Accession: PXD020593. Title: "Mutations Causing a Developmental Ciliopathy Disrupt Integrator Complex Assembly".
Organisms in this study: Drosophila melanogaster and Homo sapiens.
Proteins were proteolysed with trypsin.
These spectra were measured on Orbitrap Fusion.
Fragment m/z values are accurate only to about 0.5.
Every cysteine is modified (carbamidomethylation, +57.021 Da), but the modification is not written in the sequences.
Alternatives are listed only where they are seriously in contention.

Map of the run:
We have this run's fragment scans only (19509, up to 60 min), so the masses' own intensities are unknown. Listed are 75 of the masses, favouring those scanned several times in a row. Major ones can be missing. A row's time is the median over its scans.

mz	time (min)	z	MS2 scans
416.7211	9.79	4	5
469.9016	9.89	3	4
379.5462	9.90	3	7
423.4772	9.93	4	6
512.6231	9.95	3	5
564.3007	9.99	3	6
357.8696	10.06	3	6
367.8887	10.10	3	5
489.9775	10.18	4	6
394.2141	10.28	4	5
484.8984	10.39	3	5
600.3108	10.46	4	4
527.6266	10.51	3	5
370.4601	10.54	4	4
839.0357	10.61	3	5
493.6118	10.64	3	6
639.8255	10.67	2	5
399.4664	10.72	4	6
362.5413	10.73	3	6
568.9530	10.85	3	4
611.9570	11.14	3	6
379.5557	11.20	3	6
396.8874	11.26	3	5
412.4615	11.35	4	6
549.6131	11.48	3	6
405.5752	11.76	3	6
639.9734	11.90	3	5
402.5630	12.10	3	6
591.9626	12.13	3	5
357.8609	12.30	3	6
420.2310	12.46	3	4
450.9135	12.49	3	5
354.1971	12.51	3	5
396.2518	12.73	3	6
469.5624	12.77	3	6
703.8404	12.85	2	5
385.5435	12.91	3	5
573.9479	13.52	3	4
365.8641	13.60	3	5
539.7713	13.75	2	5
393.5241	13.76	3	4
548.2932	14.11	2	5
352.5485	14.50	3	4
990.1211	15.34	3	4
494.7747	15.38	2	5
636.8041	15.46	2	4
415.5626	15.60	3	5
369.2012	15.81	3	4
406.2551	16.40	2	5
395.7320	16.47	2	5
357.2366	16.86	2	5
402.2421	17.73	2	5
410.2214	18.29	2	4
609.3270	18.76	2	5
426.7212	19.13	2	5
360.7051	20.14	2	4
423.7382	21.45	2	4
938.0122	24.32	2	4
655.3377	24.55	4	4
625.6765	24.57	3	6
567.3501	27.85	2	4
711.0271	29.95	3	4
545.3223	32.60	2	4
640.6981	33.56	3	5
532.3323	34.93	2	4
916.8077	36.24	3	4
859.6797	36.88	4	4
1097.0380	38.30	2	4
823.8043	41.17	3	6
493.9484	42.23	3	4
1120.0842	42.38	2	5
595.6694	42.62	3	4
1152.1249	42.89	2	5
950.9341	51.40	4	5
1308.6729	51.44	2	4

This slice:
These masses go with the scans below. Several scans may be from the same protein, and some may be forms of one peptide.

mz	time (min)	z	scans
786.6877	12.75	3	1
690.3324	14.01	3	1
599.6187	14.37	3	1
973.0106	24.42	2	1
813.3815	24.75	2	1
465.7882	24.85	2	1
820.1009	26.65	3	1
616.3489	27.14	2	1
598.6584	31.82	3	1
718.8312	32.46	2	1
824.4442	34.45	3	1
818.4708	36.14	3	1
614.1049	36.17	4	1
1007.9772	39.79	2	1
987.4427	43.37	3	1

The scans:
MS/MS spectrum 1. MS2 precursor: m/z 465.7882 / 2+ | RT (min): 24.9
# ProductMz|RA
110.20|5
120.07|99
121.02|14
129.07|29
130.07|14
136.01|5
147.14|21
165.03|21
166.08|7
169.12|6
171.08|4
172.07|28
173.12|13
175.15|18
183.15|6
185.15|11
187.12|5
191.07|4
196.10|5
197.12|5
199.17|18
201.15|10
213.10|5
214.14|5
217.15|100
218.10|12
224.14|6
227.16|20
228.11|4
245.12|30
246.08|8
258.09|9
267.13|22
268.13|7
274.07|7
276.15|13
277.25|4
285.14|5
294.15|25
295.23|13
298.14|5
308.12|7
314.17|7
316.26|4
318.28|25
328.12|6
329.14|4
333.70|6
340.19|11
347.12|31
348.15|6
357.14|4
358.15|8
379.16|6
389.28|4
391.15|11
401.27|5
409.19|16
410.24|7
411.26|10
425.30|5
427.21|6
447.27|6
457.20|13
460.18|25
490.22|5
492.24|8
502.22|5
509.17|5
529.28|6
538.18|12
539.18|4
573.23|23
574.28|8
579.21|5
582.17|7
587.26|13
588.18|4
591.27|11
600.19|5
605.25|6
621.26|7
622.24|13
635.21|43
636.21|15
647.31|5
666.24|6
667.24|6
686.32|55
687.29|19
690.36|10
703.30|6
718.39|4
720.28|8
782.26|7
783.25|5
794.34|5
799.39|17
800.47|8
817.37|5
Top hit: MLLLIAEK, probability 99%
Interpreted peaks:
* 217.15 = a2
* 686.32 = y6
* 347.12 = y3
* 245.12 = b2
* 129.07 = y1-H2O
* 460.18 = y4
* 573.23 = y5
* 147.14 = y1
* 227.16 = b2-H2O
* 687.29 = y6 M+1
* 799.39 = y7
* 276.15 = y2
* 340.19 = b3-H2O
* 258.09 = y2-H2O
* 574.28 = y5 M+1
* 358.15 = b3
* 800.47 = y7 M+1

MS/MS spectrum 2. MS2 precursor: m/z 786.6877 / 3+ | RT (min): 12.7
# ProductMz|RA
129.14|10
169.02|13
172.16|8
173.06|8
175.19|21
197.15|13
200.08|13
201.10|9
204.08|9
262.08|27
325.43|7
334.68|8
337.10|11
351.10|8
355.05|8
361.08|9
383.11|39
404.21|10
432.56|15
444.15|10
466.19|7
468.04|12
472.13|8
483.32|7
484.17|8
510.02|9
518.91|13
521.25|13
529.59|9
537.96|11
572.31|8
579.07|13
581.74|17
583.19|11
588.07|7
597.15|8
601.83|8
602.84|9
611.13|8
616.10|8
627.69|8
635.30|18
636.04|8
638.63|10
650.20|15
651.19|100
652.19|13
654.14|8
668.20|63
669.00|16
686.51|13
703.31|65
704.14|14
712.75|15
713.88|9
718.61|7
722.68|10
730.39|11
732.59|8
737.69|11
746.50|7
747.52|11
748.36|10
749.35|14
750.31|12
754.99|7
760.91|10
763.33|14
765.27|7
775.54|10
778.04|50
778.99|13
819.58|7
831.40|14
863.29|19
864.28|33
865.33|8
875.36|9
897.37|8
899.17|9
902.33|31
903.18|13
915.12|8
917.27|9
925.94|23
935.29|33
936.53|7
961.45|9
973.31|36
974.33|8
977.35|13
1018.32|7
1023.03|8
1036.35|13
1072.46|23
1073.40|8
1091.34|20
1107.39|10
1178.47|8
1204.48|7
Top hit: HGSLDSAPVATGSSNNNNNCVSR, probability 99%
Interpreted peaks:
* 703.31 = y13-H2O^2
* 668.20 = b7
* 383.11 = b8^2
* 973.31 = y19-H2O^2
* 864.28 = b9
* 935.29 = b10
* 262.08 = y2
* 175.19 = y1
* 1091.34 = y9
* 863.29 = y7
* 635.30 = y5
* 650.20 = b7-H2O
* 749.35 = y6
* 521.25 = y4
* 518.91 = b11^2
* 1036.35 = b11
* 977.35 = y8
* 361.08 = y3
* 510.02 = b5 or b11-H2O^2
* 865.33 = b9 M+1
* 1178.47 = y10
* 597.15 = b6
* 334.68 = b7^2
* 1018.32 = b11-H2O
* 765.27 = b8

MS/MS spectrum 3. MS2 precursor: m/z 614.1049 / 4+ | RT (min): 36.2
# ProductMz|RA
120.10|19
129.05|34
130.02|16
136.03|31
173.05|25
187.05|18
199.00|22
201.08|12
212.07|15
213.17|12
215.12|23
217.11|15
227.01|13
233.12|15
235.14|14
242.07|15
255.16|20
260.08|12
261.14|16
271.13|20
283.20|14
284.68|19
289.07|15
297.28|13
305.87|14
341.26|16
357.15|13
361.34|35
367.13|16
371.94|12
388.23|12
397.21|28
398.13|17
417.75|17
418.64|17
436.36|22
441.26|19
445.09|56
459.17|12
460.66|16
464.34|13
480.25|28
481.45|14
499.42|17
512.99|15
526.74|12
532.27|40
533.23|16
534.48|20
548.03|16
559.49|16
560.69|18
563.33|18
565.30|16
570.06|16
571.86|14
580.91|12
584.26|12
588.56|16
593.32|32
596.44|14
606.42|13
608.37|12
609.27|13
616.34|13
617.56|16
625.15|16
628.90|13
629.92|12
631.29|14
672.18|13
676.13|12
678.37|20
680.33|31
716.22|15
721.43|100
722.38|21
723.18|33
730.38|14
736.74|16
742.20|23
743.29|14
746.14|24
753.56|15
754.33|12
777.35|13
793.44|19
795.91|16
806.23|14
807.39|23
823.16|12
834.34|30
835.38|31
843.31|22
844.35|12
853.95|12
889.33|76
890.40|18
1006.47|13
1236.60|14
Top hit: RPLILQLINGVTEYGEFLHIK, probability 99%
Interpreted peaks:
* 721.43 = b6
* 361.34 = b6^2
* 129.05 = a1 or y1-H2O
* 593.32 = b5
* 136.03 = Imm-Y
* 834.34 = b15^2 or b7
* 397.21 = y3
* 480.25 = b4
* 843.31 = y7
* 722.38 = b6 M+1
* 120.10 = Imm-F
* 417.75 = b7^2
* 565.30 = a5
* 367.13 = b3
* 242.07 = y2-H2O
* 1236.60 = y10
* 1006.47 = y8
* 297.28 = b5^2
* 609.27 = b11^2
* 844.35 = y7 M+1
* 260.08 = y2

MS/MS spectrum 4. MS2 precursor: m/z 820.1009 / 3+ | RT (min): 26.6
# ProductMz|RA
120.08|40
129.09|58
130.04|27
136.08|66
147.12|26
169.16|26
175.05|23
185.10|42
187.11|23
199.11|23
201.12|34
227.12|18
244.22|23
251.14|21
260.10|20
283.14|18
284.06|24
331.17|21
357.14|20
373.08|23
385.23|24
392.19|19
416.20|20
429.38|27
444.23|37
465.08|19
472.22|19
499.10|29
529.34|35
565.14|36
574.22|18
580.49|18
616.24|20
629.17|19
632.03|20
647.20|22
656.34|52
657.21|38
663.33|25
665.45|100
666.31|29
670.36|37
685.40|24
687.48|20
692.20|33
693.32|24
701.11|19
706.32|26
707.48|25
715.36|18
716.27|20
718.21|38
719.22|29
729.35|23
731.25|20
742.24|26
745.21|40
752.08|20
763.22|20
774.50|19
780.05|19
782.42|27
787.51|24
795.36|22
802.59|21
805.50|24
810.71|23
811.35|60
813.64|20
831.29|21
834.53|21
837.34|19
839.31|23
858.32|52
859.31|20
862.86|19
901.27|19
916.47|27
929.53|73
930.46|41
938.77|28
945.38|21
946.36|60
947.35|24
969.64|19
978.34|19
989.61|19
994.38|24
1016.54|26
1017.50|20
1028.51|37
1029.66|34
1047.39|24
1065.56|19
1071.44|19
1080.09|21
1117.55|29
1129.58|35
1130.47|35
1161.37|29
Top hit: KETCLILAVTPANTDLANSDALK, probability 99%
Interpreted peaks:
* 665.45 = y13^2
* 929.53 = b8
* 946.36 = y9
* 858.32 = b7
* 930.46 = b8 M+1
* 745.21 = b6
* 718.21 = y7
* 1028.51 = b9
* 565.14 = b10^2
* 1129.58 = b10
* 1161.37 = y11
* 706.32 = b13^2
* 147.12 = y1
* 1047.39 = y10
* 947.35 = y9 M+1
* 373.08 = b6^2
* 647.20 = y6
* 831.29 = y8
* 331.17 = y3
* 859.31 = b7 M+1
* 260.10 = y2
* 629.17 = y6-H2O

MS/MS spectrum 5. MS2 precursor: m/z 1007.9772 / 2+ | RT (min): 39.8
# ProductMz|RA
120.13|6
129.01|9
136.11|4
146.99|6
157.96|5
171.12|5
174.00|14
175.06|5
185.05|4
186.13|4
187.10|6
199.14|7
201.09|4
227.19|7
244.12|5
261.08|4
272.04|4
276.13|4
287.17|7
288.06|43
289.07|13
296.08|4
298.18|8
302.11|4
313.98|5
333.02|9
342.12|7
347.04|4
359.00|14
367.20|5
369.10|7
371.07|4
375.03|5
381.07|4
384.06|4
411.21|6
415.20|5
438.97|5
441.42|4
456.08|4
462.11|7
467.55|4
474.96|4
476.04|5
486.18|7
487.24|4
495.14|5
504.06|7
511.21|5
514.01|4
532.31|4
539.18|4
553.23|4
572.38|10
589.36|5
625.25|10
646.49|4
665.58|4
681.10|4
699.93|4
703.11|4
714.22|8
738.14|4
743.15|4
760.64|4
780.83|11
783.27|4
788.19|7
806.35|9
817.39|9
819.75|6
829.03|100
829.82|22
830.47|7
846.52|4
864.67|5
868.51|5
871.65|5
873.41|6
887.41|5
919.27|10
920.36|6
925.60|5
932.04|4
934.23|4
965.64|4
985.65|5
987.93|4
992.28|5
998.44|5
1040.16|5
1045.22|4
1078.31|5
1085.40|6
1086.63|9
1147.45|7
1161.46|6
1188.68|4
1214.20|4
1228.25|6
Top hit: [+42.0106]-MNAPPTFESFLLYEGEK, probability 99%
Interpreted peaks:
* 829.03 = y14^2
* 288.06 = b2
* 359.00 = b3
* 174.00 = b1
* 780.83 = y13^2
* 625.25 = y5
* 129.01 = y1-H2O
* 333.02 = y3
* 342.12 = b3-NH3
* 1147.45 = b10-NH3
* 462.11 = y4
* 146.99 = y1
* 120.13 = Imm-F
* 998.44 = y8
* 456.08 = b4
* 553.23 = b5
* 276.13 = y2
* 136.11 = Imm-Y
* 783.27 = b7-H2O

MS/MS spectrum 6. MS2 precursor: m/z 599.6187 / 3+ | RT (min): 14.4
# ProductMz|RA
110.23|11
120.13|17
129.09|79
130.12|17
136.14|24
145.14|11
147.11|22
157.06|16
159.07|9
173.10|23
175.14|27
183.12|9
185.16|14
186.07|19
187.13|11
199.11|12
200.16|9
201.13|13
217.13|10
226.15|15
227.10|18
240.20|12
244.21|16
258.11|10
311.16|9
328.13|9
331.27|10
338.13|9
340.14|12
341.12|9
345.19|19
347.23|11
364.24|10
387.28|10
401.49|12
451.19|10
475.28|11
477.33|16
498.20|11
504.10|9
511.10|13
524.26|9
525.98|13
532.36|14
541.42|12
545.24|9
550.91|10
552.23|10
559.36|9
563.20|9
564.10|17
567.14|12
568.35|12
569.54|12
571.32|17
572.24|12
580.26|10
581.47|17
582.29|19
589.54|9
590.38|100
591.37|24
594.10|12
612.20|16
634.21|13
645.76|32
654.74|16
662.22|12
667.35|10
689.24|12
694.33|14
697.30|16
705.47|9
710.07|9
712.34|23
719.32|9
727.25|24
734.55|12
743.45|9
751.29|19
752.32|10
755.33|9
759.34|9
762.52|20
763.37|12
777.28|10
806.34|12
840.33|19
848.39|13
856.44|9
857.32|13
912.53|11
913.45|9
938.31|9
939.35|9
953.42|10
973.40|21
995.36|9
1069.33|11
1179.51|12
Top hit: AGGSTDEPELIDHQATR, probability 99%
Interpreted peaks:
* 590.38 = y10^2
* 129.09 = b2
* 645.76 = y11-H2O^2
* 175.14 = y1
* 727.25 = y6
* 712.34 = y12^2
* 186.07 = b3
* 840.33 = y7
* 654.74 = y11^2
* 477.33 = y8^2
* 157.06 = y1-H2O
* 697.30 = b8-H2O
* 1179.51 = y10
* 806.34 = y14^2
* 475.28 = y4
* 347.23 = y3
* 953.42 = y8
* 258.11 = y2-H2O

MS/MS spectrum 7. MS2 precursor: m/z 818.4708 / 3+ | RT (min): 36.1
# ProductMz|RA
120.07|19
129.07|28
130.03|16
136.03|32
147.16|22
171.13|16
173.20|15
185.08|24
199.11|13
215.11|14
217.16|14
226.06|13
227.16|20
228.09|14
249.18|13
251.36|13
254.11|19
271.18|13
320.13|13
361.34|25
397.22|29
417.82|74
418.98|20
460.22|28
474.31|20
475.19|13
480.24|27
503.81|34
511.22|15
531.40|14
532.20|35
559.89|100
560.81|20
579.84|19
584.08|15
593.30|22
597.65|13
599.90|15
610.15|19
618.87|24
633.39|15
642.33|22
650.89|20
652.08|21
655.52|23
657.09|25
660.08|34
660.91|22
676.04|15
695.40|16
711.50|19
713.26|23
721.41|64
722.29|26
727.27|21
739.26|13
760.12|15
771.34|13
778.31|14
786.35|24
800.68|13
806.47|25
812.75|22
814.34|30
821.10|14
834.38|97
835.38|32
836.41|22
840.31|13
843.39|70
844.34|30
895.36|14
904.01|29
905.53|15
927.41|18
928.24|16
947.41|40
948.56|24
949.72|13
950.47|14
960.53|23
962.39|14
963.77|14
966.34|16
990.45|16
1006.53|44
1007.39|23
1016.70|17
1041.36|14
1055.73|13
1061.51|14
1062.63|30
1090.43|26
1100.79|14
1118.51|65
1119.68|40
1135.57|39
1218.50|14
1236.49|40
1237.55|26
The same neutral mass as scan 3, in a different charge state and at about the same time. The peaks in common include that scan's b5, b6, b6^2, b7^2, y3, y7, y8 and y10.
Top hit: RPLILQLINGVTEYGEFLHIK, probability 99%
Interpreted peaks:
* 559.89 = b10^2
* 834.38 = b7 or b15^2
* 417.82 = b7^2
* 843.39 = y7
* 1118.51 = b10
* 721.41 = b6
* 1006.53 = y8
* 1119.68 = b10 M+1
* 947.41 = b8
* 1236.49 = y10
* 1135.57 = y9
* 660.08 = b12^2
* 503.81 = y8^2
* 136.03 = Imm-Y
* 844.34 = y7 M+1
* 397.22 = y3
* 129.07 = a1 or y1-H2O
* 480.24 = b4
* 1237.55 = y10 M+1
* 722.29 = b6 M+1
* 361.34 = b6^2
* 618.87 = y10^2
* 948.56 = b8 M+1
* 786.35 = y6
* 1007.39 = y8 M+1
* 147.16 = y1
* 593.30 = b5
* 474.31 = b8^2
* 254.11 = b2
* 120.07 = Imm-F
* 1061.51 = b9
* 1100.79 = y19^2
* 531.40 = b9^2
* 226.06 = a2

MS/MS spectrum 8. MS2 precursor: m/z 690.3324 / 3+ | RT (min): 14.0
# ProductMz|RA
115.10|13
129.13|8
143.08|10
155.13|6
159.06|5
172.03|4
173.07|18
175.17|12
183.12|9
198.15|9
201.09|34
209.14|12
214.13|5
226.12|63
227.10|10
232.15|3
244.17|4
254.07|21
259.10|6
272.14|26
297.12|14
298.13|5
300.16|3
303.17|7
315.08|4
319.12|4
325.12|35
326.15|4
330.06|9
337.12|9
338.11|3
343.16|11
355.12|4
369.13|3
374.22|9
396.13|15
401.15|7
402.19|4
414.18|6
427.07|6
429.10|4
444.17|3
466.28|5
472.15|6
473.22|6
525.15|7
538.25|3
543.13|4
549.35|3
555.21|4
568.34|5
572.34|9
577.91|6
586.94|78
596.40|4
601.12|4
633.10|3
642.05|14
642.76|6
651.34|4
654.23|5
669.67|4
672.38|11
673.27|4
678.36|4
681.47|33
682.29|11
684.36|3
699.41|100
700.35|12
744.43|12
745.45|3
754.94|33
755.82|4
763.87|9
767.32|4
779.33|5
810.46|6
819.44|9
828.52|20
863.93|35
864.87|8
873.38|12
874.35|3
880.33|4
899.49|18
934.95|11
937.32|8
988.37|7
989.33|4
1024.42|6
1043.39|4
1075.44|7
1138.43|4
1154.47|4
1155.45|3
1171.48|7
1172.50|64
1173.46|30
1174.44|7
Top hit: EAAAAEEPQPSDEGDVVAKR, probability 99%
Interpreted peaks:
* 699.41 = y13^2
* 586.94 = y11^2
* 1172.50 = y11
* 325.12 = b4-H2O
* 863.93 = y16^2
* 201.09 = b2
* 754.94 = y14-H2O^2
* 1173.46 = y11 M+1
* 272.14 = b3
* 254.07 = b3-H2O
* 828.52 = y15^2
* 173.07 = a2
* 899.49 = y17^2
* 396.13 = b5-H2O
* 873.38 = y8
* 175.17 = y1
* 744.43 = y7
* 934.95 = y18^2
* 343.16 = b4
* 672.38 = b7
* 183.12 = b2-H2O
* 374.22 = y3
* 763.87 = y14^2
* 572.34 = y5
* 819.44 = y15-H2O^2
* 1075.44 = y10
* 303.17 = y2
* 414.18 = b5
* 880.33 = b9-NH3
* 244.17 = a3
* 673.27 = b7 M+1
* 538.25 = y10^2
* 874.35 = y8 M+1
* 745.45 = y7 M+1

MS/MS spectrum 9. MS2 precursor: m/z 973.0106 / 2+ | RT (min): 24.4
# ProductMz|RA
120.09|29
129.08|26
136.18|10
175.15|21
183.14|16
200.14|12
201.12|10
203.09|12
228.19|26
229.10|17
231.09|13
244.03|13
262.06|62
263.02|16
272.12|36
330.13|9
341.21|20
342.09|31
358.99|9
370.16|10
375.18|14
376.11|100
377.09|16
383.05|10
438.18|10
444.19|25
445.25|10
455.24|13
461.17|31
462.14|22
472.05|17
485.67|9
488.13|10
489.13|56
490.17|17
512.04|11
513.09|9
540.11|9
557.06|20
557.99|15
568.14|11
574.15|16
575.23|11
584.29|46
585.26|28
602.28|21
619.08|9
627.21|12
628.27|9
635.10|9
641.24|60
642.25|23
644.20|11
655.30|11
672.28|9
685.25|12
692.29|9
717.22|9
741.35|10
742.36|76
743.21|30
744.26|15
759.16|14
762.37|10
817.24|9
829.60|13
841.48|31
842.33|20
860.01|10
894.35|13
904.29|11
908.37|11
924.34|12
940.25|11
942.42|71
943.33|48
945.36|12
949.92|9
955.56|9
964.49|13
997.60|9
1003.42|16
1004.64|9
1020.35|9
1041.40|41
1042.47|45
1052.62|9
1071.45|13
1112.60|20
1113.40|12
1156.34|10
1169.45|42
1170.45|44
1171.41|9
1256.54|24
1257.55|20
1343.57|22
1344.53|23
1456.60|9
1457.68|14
Top hit: FNNLLSSGAVTVTGPSQPR, probability 99%
Interpreted peaks:
* 376.11 = b3
* 742.36 = y7
* 942.42 = y9
* 262.06 = b2
* 641.24 = y6
* 489.13 = b4
* 943.33 = y9 M+1
* 584.29 = y5
* 1169.45 = y12
* 1041.40 = y10
* 272.12 = y2
* 841.48 = y8
* 461.17 = a4
* 743.21 = y7 M+1
* 1256.54 = y13
* 642.25 = y6 M+1
* 1343.57 = y14 or b14-H2O
* 175.15 = y1
* 602.28 = b5
* 1112.60 = y11
* 1257.55 = y13 M+1
* 842.33 = y8 M+1
* 490.17 = b4 M+1
* 377.09 = b3 M+1
* 1003.42 = b10
* 244.03 = b2-H2O
* 1113.40 = y11 M+1
* 904.29 = b9
* 1456.60 = y15
* 358.99 = b3-NH3
* 672.28 = b6-NH3

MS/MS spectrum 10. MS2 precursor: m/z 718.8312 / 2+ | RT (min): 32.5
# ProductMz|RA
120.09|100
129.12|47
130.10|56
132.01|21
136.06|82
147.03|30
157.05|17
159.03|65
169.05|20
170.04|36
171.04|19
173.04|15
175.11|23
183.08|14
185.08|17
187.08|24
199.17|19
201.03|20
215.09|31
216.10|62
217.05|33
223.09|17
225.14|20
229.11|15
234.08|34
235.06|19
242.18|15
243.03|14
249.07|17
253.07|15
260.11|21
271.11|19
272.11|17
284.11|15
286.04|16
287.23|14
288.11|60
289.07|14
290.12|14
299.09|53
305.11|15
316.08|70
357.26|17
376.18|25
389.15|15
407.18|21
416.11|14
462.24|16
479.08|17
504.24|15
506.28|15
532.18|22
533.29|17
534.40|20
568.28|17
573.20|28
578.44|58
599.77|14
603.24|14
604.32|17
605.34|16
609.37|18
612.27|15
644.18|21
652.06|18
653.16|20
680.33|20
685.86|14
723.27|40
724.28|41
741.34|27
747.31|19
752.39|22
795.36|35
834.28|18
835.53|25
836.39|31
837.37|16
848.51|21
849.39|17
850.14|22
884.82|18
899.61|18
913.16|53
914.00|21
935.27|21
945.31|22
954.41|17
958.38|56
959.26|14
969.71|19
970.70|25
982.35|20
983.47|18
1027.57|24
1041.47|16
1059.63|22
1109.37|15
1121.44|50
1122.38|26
Top hit: WEYYDAMAFLK, probability 99%
Interpreted peaks:
* 120.09 = Imm-F
* 136.06 = Imm-Y
* 316.08 = b2
* 288.11 = a2
* 958.38 = y8
* 1121.44 = y9
* 129.12 = y1-H2O
* 795.36 = y7
* 147.03 = y1
* 1122.38 = y9 M+1
* 407.18 = y3
* 260.11 = y2
* 680.33 = y6
* 609.37 = y5
* 479.08 = b3
* 305.11 = y5^2

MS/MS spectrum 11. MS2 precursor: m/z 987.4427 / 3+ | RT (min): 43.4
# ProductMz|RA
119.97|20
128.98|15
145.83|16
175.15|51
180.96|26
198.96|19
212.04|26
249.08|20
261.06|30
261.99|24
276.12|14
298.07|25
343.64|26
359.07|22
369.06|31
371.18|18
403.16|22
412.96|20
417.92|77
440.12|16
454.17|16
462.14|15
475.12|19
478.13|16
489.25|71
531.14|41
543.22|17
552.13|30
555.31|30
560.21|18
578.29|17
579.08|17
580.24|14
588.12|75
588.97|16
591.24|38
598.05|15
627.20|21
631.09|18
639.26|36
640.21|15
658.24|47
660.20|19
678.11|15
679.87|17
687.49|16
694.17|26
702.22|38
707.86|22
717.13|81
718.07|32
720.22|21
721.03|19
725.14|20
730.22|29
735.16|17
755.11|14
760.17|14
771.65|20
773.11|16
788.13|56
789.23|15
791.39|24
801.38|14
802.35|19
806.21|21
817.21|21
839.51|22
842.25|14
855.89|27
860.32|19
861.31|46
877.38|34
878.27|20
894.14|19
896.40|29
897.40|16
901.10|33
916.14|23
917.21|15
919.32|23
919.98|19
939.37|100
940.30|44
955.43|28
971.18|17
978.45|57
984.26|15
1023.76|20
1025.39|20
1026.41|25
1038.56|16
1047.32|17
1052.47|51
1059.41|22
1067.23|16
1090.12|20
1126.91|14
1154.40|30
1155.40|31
Top hit: [+42.0106]-MEDAVEALFISTSSEDNTTCSVQDLR, probability 99%
Interpreted peaks:
* 717.13 = y6 or b6
* 417.92 = b3
* 588.12 = b5
* 978.45 = y8
* 788.13 = b7
* 175.15 = y1
* 531.14 = y4
* 877.38 = y7
* 901.10 = b8
* 403.16 = y3
* 806.21 = y14^2
* 878.27 = y7 M+1
* 119.97 = Imm-F
* 588.97 = b5 M+1
* 789.23 = b7 M+1

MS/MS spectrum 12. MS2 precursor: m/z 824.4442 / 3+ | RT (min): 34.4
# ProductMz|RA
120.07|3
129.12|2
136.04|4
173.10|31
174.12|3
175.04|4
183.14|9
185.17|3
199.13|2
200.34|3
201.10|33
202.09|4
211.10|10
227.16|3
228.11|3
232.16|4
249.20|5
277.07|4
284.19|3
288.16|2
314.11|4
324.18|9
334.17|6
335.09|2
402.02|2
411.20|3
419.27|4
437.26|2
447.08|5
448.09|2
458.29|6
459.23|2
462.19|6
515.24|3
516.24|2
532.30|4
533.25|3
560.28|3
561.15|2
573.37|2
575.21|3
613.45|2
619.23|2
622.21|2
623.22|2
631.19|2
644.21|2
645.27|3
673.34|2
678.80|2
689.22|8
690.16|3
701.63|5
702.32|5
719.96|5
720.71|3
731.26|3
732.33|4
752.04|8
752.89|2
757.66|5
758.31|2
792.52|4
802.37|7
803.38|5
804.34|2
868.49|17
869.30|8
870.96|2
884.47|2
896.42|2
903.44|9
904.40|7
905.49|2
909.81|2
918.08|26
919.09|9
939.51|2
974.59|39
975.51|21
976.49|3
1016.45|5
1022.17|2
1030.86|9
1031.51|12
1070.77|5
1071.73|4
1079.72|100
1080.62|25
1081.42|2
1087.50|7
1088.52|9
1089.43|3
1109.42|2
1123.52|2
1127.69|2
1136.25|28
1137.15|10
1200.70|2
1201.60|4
Top hit: TVLPLLVSMDRDDTLINITEGR, probability 99%
Interpreted peaks:
* 1079.72 = y19^2
* 974.59 = y17^2
* 201.10 = b2
* 173.10 = a2
* 1136.25 = y20^2
* 918.08 = y16^2
* 868.49 = y15^2
* 1031.51 = y18^2
* 183.14 = b2-H2O
* 689.22 = y6
* 752.04 = y20-H2O^3 or y20-NH3^3
* 802.37 = y7
* 462.19 = y4
* 1016.45 = y9
* 232.16 = y2
* 175.04 = y1
* 314.11 = b3
* 575.21 = y5
* 411.20 = b4
* 690.16 = y6 M+1
* 613.45 = b11^2

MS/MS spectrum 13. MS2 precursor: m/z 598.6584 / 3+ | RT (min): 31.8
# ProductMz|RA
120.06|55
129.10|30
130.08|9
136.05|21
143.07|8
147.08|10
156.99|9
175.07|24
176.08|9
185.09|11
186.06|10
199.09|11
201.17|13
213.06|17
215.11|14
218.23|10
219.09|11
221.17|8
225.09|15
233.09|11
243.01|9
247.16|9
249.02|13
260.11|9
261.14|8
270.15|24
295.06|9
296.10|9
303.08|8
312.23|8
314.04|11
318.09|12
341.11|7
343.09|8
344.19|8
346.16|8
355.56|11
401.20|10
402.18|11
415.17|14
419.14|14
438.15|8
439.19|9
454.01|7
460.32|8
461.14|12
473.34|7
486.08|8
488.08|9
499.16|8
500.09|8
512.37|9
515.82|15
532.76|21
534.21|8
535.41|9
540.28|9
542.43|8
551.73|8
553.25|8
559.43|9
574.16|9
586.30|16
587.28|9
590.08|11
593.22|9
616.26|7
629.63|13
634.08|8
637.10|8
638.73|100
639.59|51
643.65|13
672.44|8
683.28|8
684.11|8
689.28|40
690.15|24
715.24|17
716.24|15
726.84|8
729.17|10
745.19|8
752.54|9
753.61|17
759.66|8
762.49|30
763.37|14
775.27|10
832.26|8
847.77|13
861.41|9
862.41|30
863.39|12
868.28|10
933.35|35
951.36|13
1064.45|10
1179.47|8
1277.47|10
Top hit: VGLFTPDMAFEAIVKR, probability 99%
Interpreted peaks:
* 638.73 = y11^2
* 120.06 = Imm-F
* 689.28 = y12^2
* 933.35 = y8
* 129.10 = a2
* 762.49 = y13^2
* 862.41 = y7
* 270.15 = b3
* 175.07 = y1
* 532.76 = y9^2
* 715.24 = y6
* 586.30 = y5
* 847.77 = y15^2
* 863.39 = y7 M+1
* 590.08 = y10^2
* 402.18 = y3
* 1064.45 = y9
* 156.99 = b2
* 540.28 = b10^2
* 861.41 = b8
* 303.08 = y2
* 1179.47 = y10
* 500.09 = b5-H2O

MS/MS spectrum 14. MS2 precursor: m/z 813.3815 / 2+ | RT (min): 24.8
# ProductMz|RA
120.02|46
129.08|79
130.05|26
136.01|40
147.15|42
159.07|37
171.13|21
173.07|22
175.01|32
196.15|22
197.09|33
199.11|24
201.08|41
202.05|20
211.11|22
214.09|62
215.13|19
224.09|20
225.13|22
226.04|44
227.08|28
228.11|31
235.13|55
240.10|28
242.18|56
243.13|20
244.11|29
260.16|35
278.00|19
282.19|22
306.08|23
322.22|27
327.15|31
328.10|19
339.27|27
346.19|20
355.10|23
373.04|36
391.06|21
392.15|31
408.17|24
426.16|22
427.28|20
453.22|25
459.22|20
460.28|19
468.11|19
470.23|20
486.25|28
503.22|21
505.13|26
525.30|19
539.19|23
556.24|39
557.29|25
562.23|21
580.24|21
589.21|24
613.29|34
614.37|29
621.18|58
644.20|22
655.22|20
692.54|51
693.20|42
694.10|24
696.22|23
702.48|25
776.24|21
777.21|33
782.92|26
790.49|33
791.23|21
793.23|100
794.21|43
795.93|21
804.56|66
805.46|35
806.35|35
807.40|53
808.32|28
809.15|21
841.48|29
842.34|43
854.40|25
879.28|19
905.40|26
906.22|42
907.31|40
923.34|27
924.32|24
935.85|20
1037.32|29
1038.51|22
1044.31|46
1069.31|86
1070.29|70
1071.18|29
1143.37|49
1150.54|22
Top hit: LSVGSIYIGDGGDCGR, probability 90%
Interpreted peaks:
* 793.23 = y8
* 1069.31 = y10
* 1070.29 = y10 M+1
* 804.56 = precursor-H2O^2
* 214.09 = y2-H2O
* 621.18 = y6
* 794.21 = y8 M+1
* 906.22 = y9
* 201.08 = b2
* 136.01 = Imm-Y
* 175.01 = y1
* 392.15 = y3
* 557.29 = b6
* 539.19 = b6-H2O
* 282.19 = b3-H2O
* 173.07 = a2
* 426.16 = b5-H2O
* 776.24 = y8-NH3

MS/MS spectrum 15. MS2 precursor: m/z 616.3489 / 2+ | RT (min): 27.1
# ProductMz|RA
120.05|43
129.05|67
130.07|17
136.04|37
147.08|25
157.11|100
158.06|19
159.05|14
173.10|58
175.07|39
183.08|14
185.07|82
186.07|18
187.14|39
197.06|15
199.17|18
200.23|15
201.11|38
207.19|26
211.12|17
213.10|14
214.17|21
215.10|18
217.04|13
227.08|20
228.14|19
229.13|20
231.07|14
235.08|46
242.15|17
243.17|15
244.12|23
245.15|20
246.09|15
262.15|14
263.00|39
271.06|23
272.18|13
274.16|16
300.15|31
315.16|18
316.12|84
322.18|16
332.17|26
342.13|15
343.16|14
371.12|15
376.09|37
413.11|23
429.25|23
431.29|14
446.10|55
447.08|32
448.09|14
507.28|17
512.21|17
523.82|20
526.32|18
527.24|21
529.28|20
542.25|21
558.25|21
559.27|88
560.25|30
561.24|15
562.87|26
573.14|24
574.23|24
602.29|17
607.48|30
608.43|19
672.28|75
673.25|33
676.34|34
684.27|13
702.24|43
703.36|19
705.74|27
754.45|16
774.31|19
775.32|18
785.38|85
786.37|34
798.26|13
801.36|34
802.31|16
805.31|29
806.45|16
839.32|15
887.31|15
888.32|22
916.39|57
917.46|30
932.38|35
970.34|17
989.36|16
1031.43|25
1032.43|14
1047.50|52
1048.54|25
Top hit: AIMMLIINNAK, probability 99%
Interpreted peaks:
* 157.11 = a2
* 559.27 = y5
* 785.38 = y7
* 316.12 = b3
* 185.07 = b2
* 672.28 = y6
* 129.05 = y1-H2O
* 916.39 = y8
* 446.10 = y4
* 1047.50 = y9
* 607.48 = precursor-H2O^2
* 917.46 = y8 M+1
* 332.17 = y3
* 147.08 = y1
* 1048.54 = y9 M+1
* 542.25 = y5-NH3 or b5-H2O

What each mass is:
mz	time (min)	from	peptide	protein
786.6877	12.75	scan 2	HGSLDSAPVATGSSNNNNNCVSR	SD15916p (Q8MRX5)
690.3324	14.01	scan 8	EAAAAEEPQPSDEGDVVAKR	pzg
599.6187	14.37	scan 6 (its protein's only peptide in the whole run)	AGGSTDEPELIDHQATR	Uncharacterized protein (B4YXA1) (rests on one peptide)
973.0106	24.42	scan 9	FNNLLSSGAVTVTGPSQPR	pzg
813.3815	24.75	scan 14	LSVGSIYIGDGGDCGR	SD15916p (Q8MRX5)
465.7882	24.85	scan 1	MLLLIAEK	SD15916p (Q8MRX5)
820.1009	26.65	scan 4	KETCLILAVTPANTDLANSDALK	shi
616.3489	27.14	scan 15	AIMMLIINNAK	shi
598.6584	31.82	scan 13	VGLFTPDMAFEAIVKR	shi
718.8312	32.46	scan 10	WEYYDAMAFLK	SD15916p (Q8MRX5)
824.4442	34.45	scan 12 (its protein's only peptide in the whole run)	TVLPLLVSMDRDDTLINITEGR	MED8 (rests on one peptide)
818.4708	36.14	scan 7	RPLILQLINGVTEYGEFLHIK	shi
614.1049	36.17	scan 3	RPLILQLINGVTEYGEFLHIK	shi
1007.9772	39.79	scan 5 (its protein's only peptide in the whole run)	[+42.0106]-MNAPPTFESFLLYEGEK	Polr2J (rests on one peptide)
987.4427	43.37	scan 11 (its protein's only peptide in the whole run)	[+42.0106]-MEDAVEALFISTSSEDNTTCSVQDLR	EG:63B12.7 (rests on one peptide)

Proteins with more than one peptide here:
- Scans 1, 2, 10 and 14: 4 peptides of SD15916p (CG12768, Q8MRX5, Drosophila melanogaster). These scans cover residues 86-96, 110-132, 361-376 and 422-429 of its 429 residues.
- Scans 3, 4, 7, 13 and 15: 4 peptides of Dynamin (shi, P27619, Drosophila melanogaster). These scans cover residues 62-82, 161-183, 396-411 and 675-685 of its 877 residues.
- Scans 8 and 9: 2 peptides of LD15904p (pzg, Q9VP57, Drosophila melanogaster). These scans cover residues 13-31 and 712-731 of its 996 residues.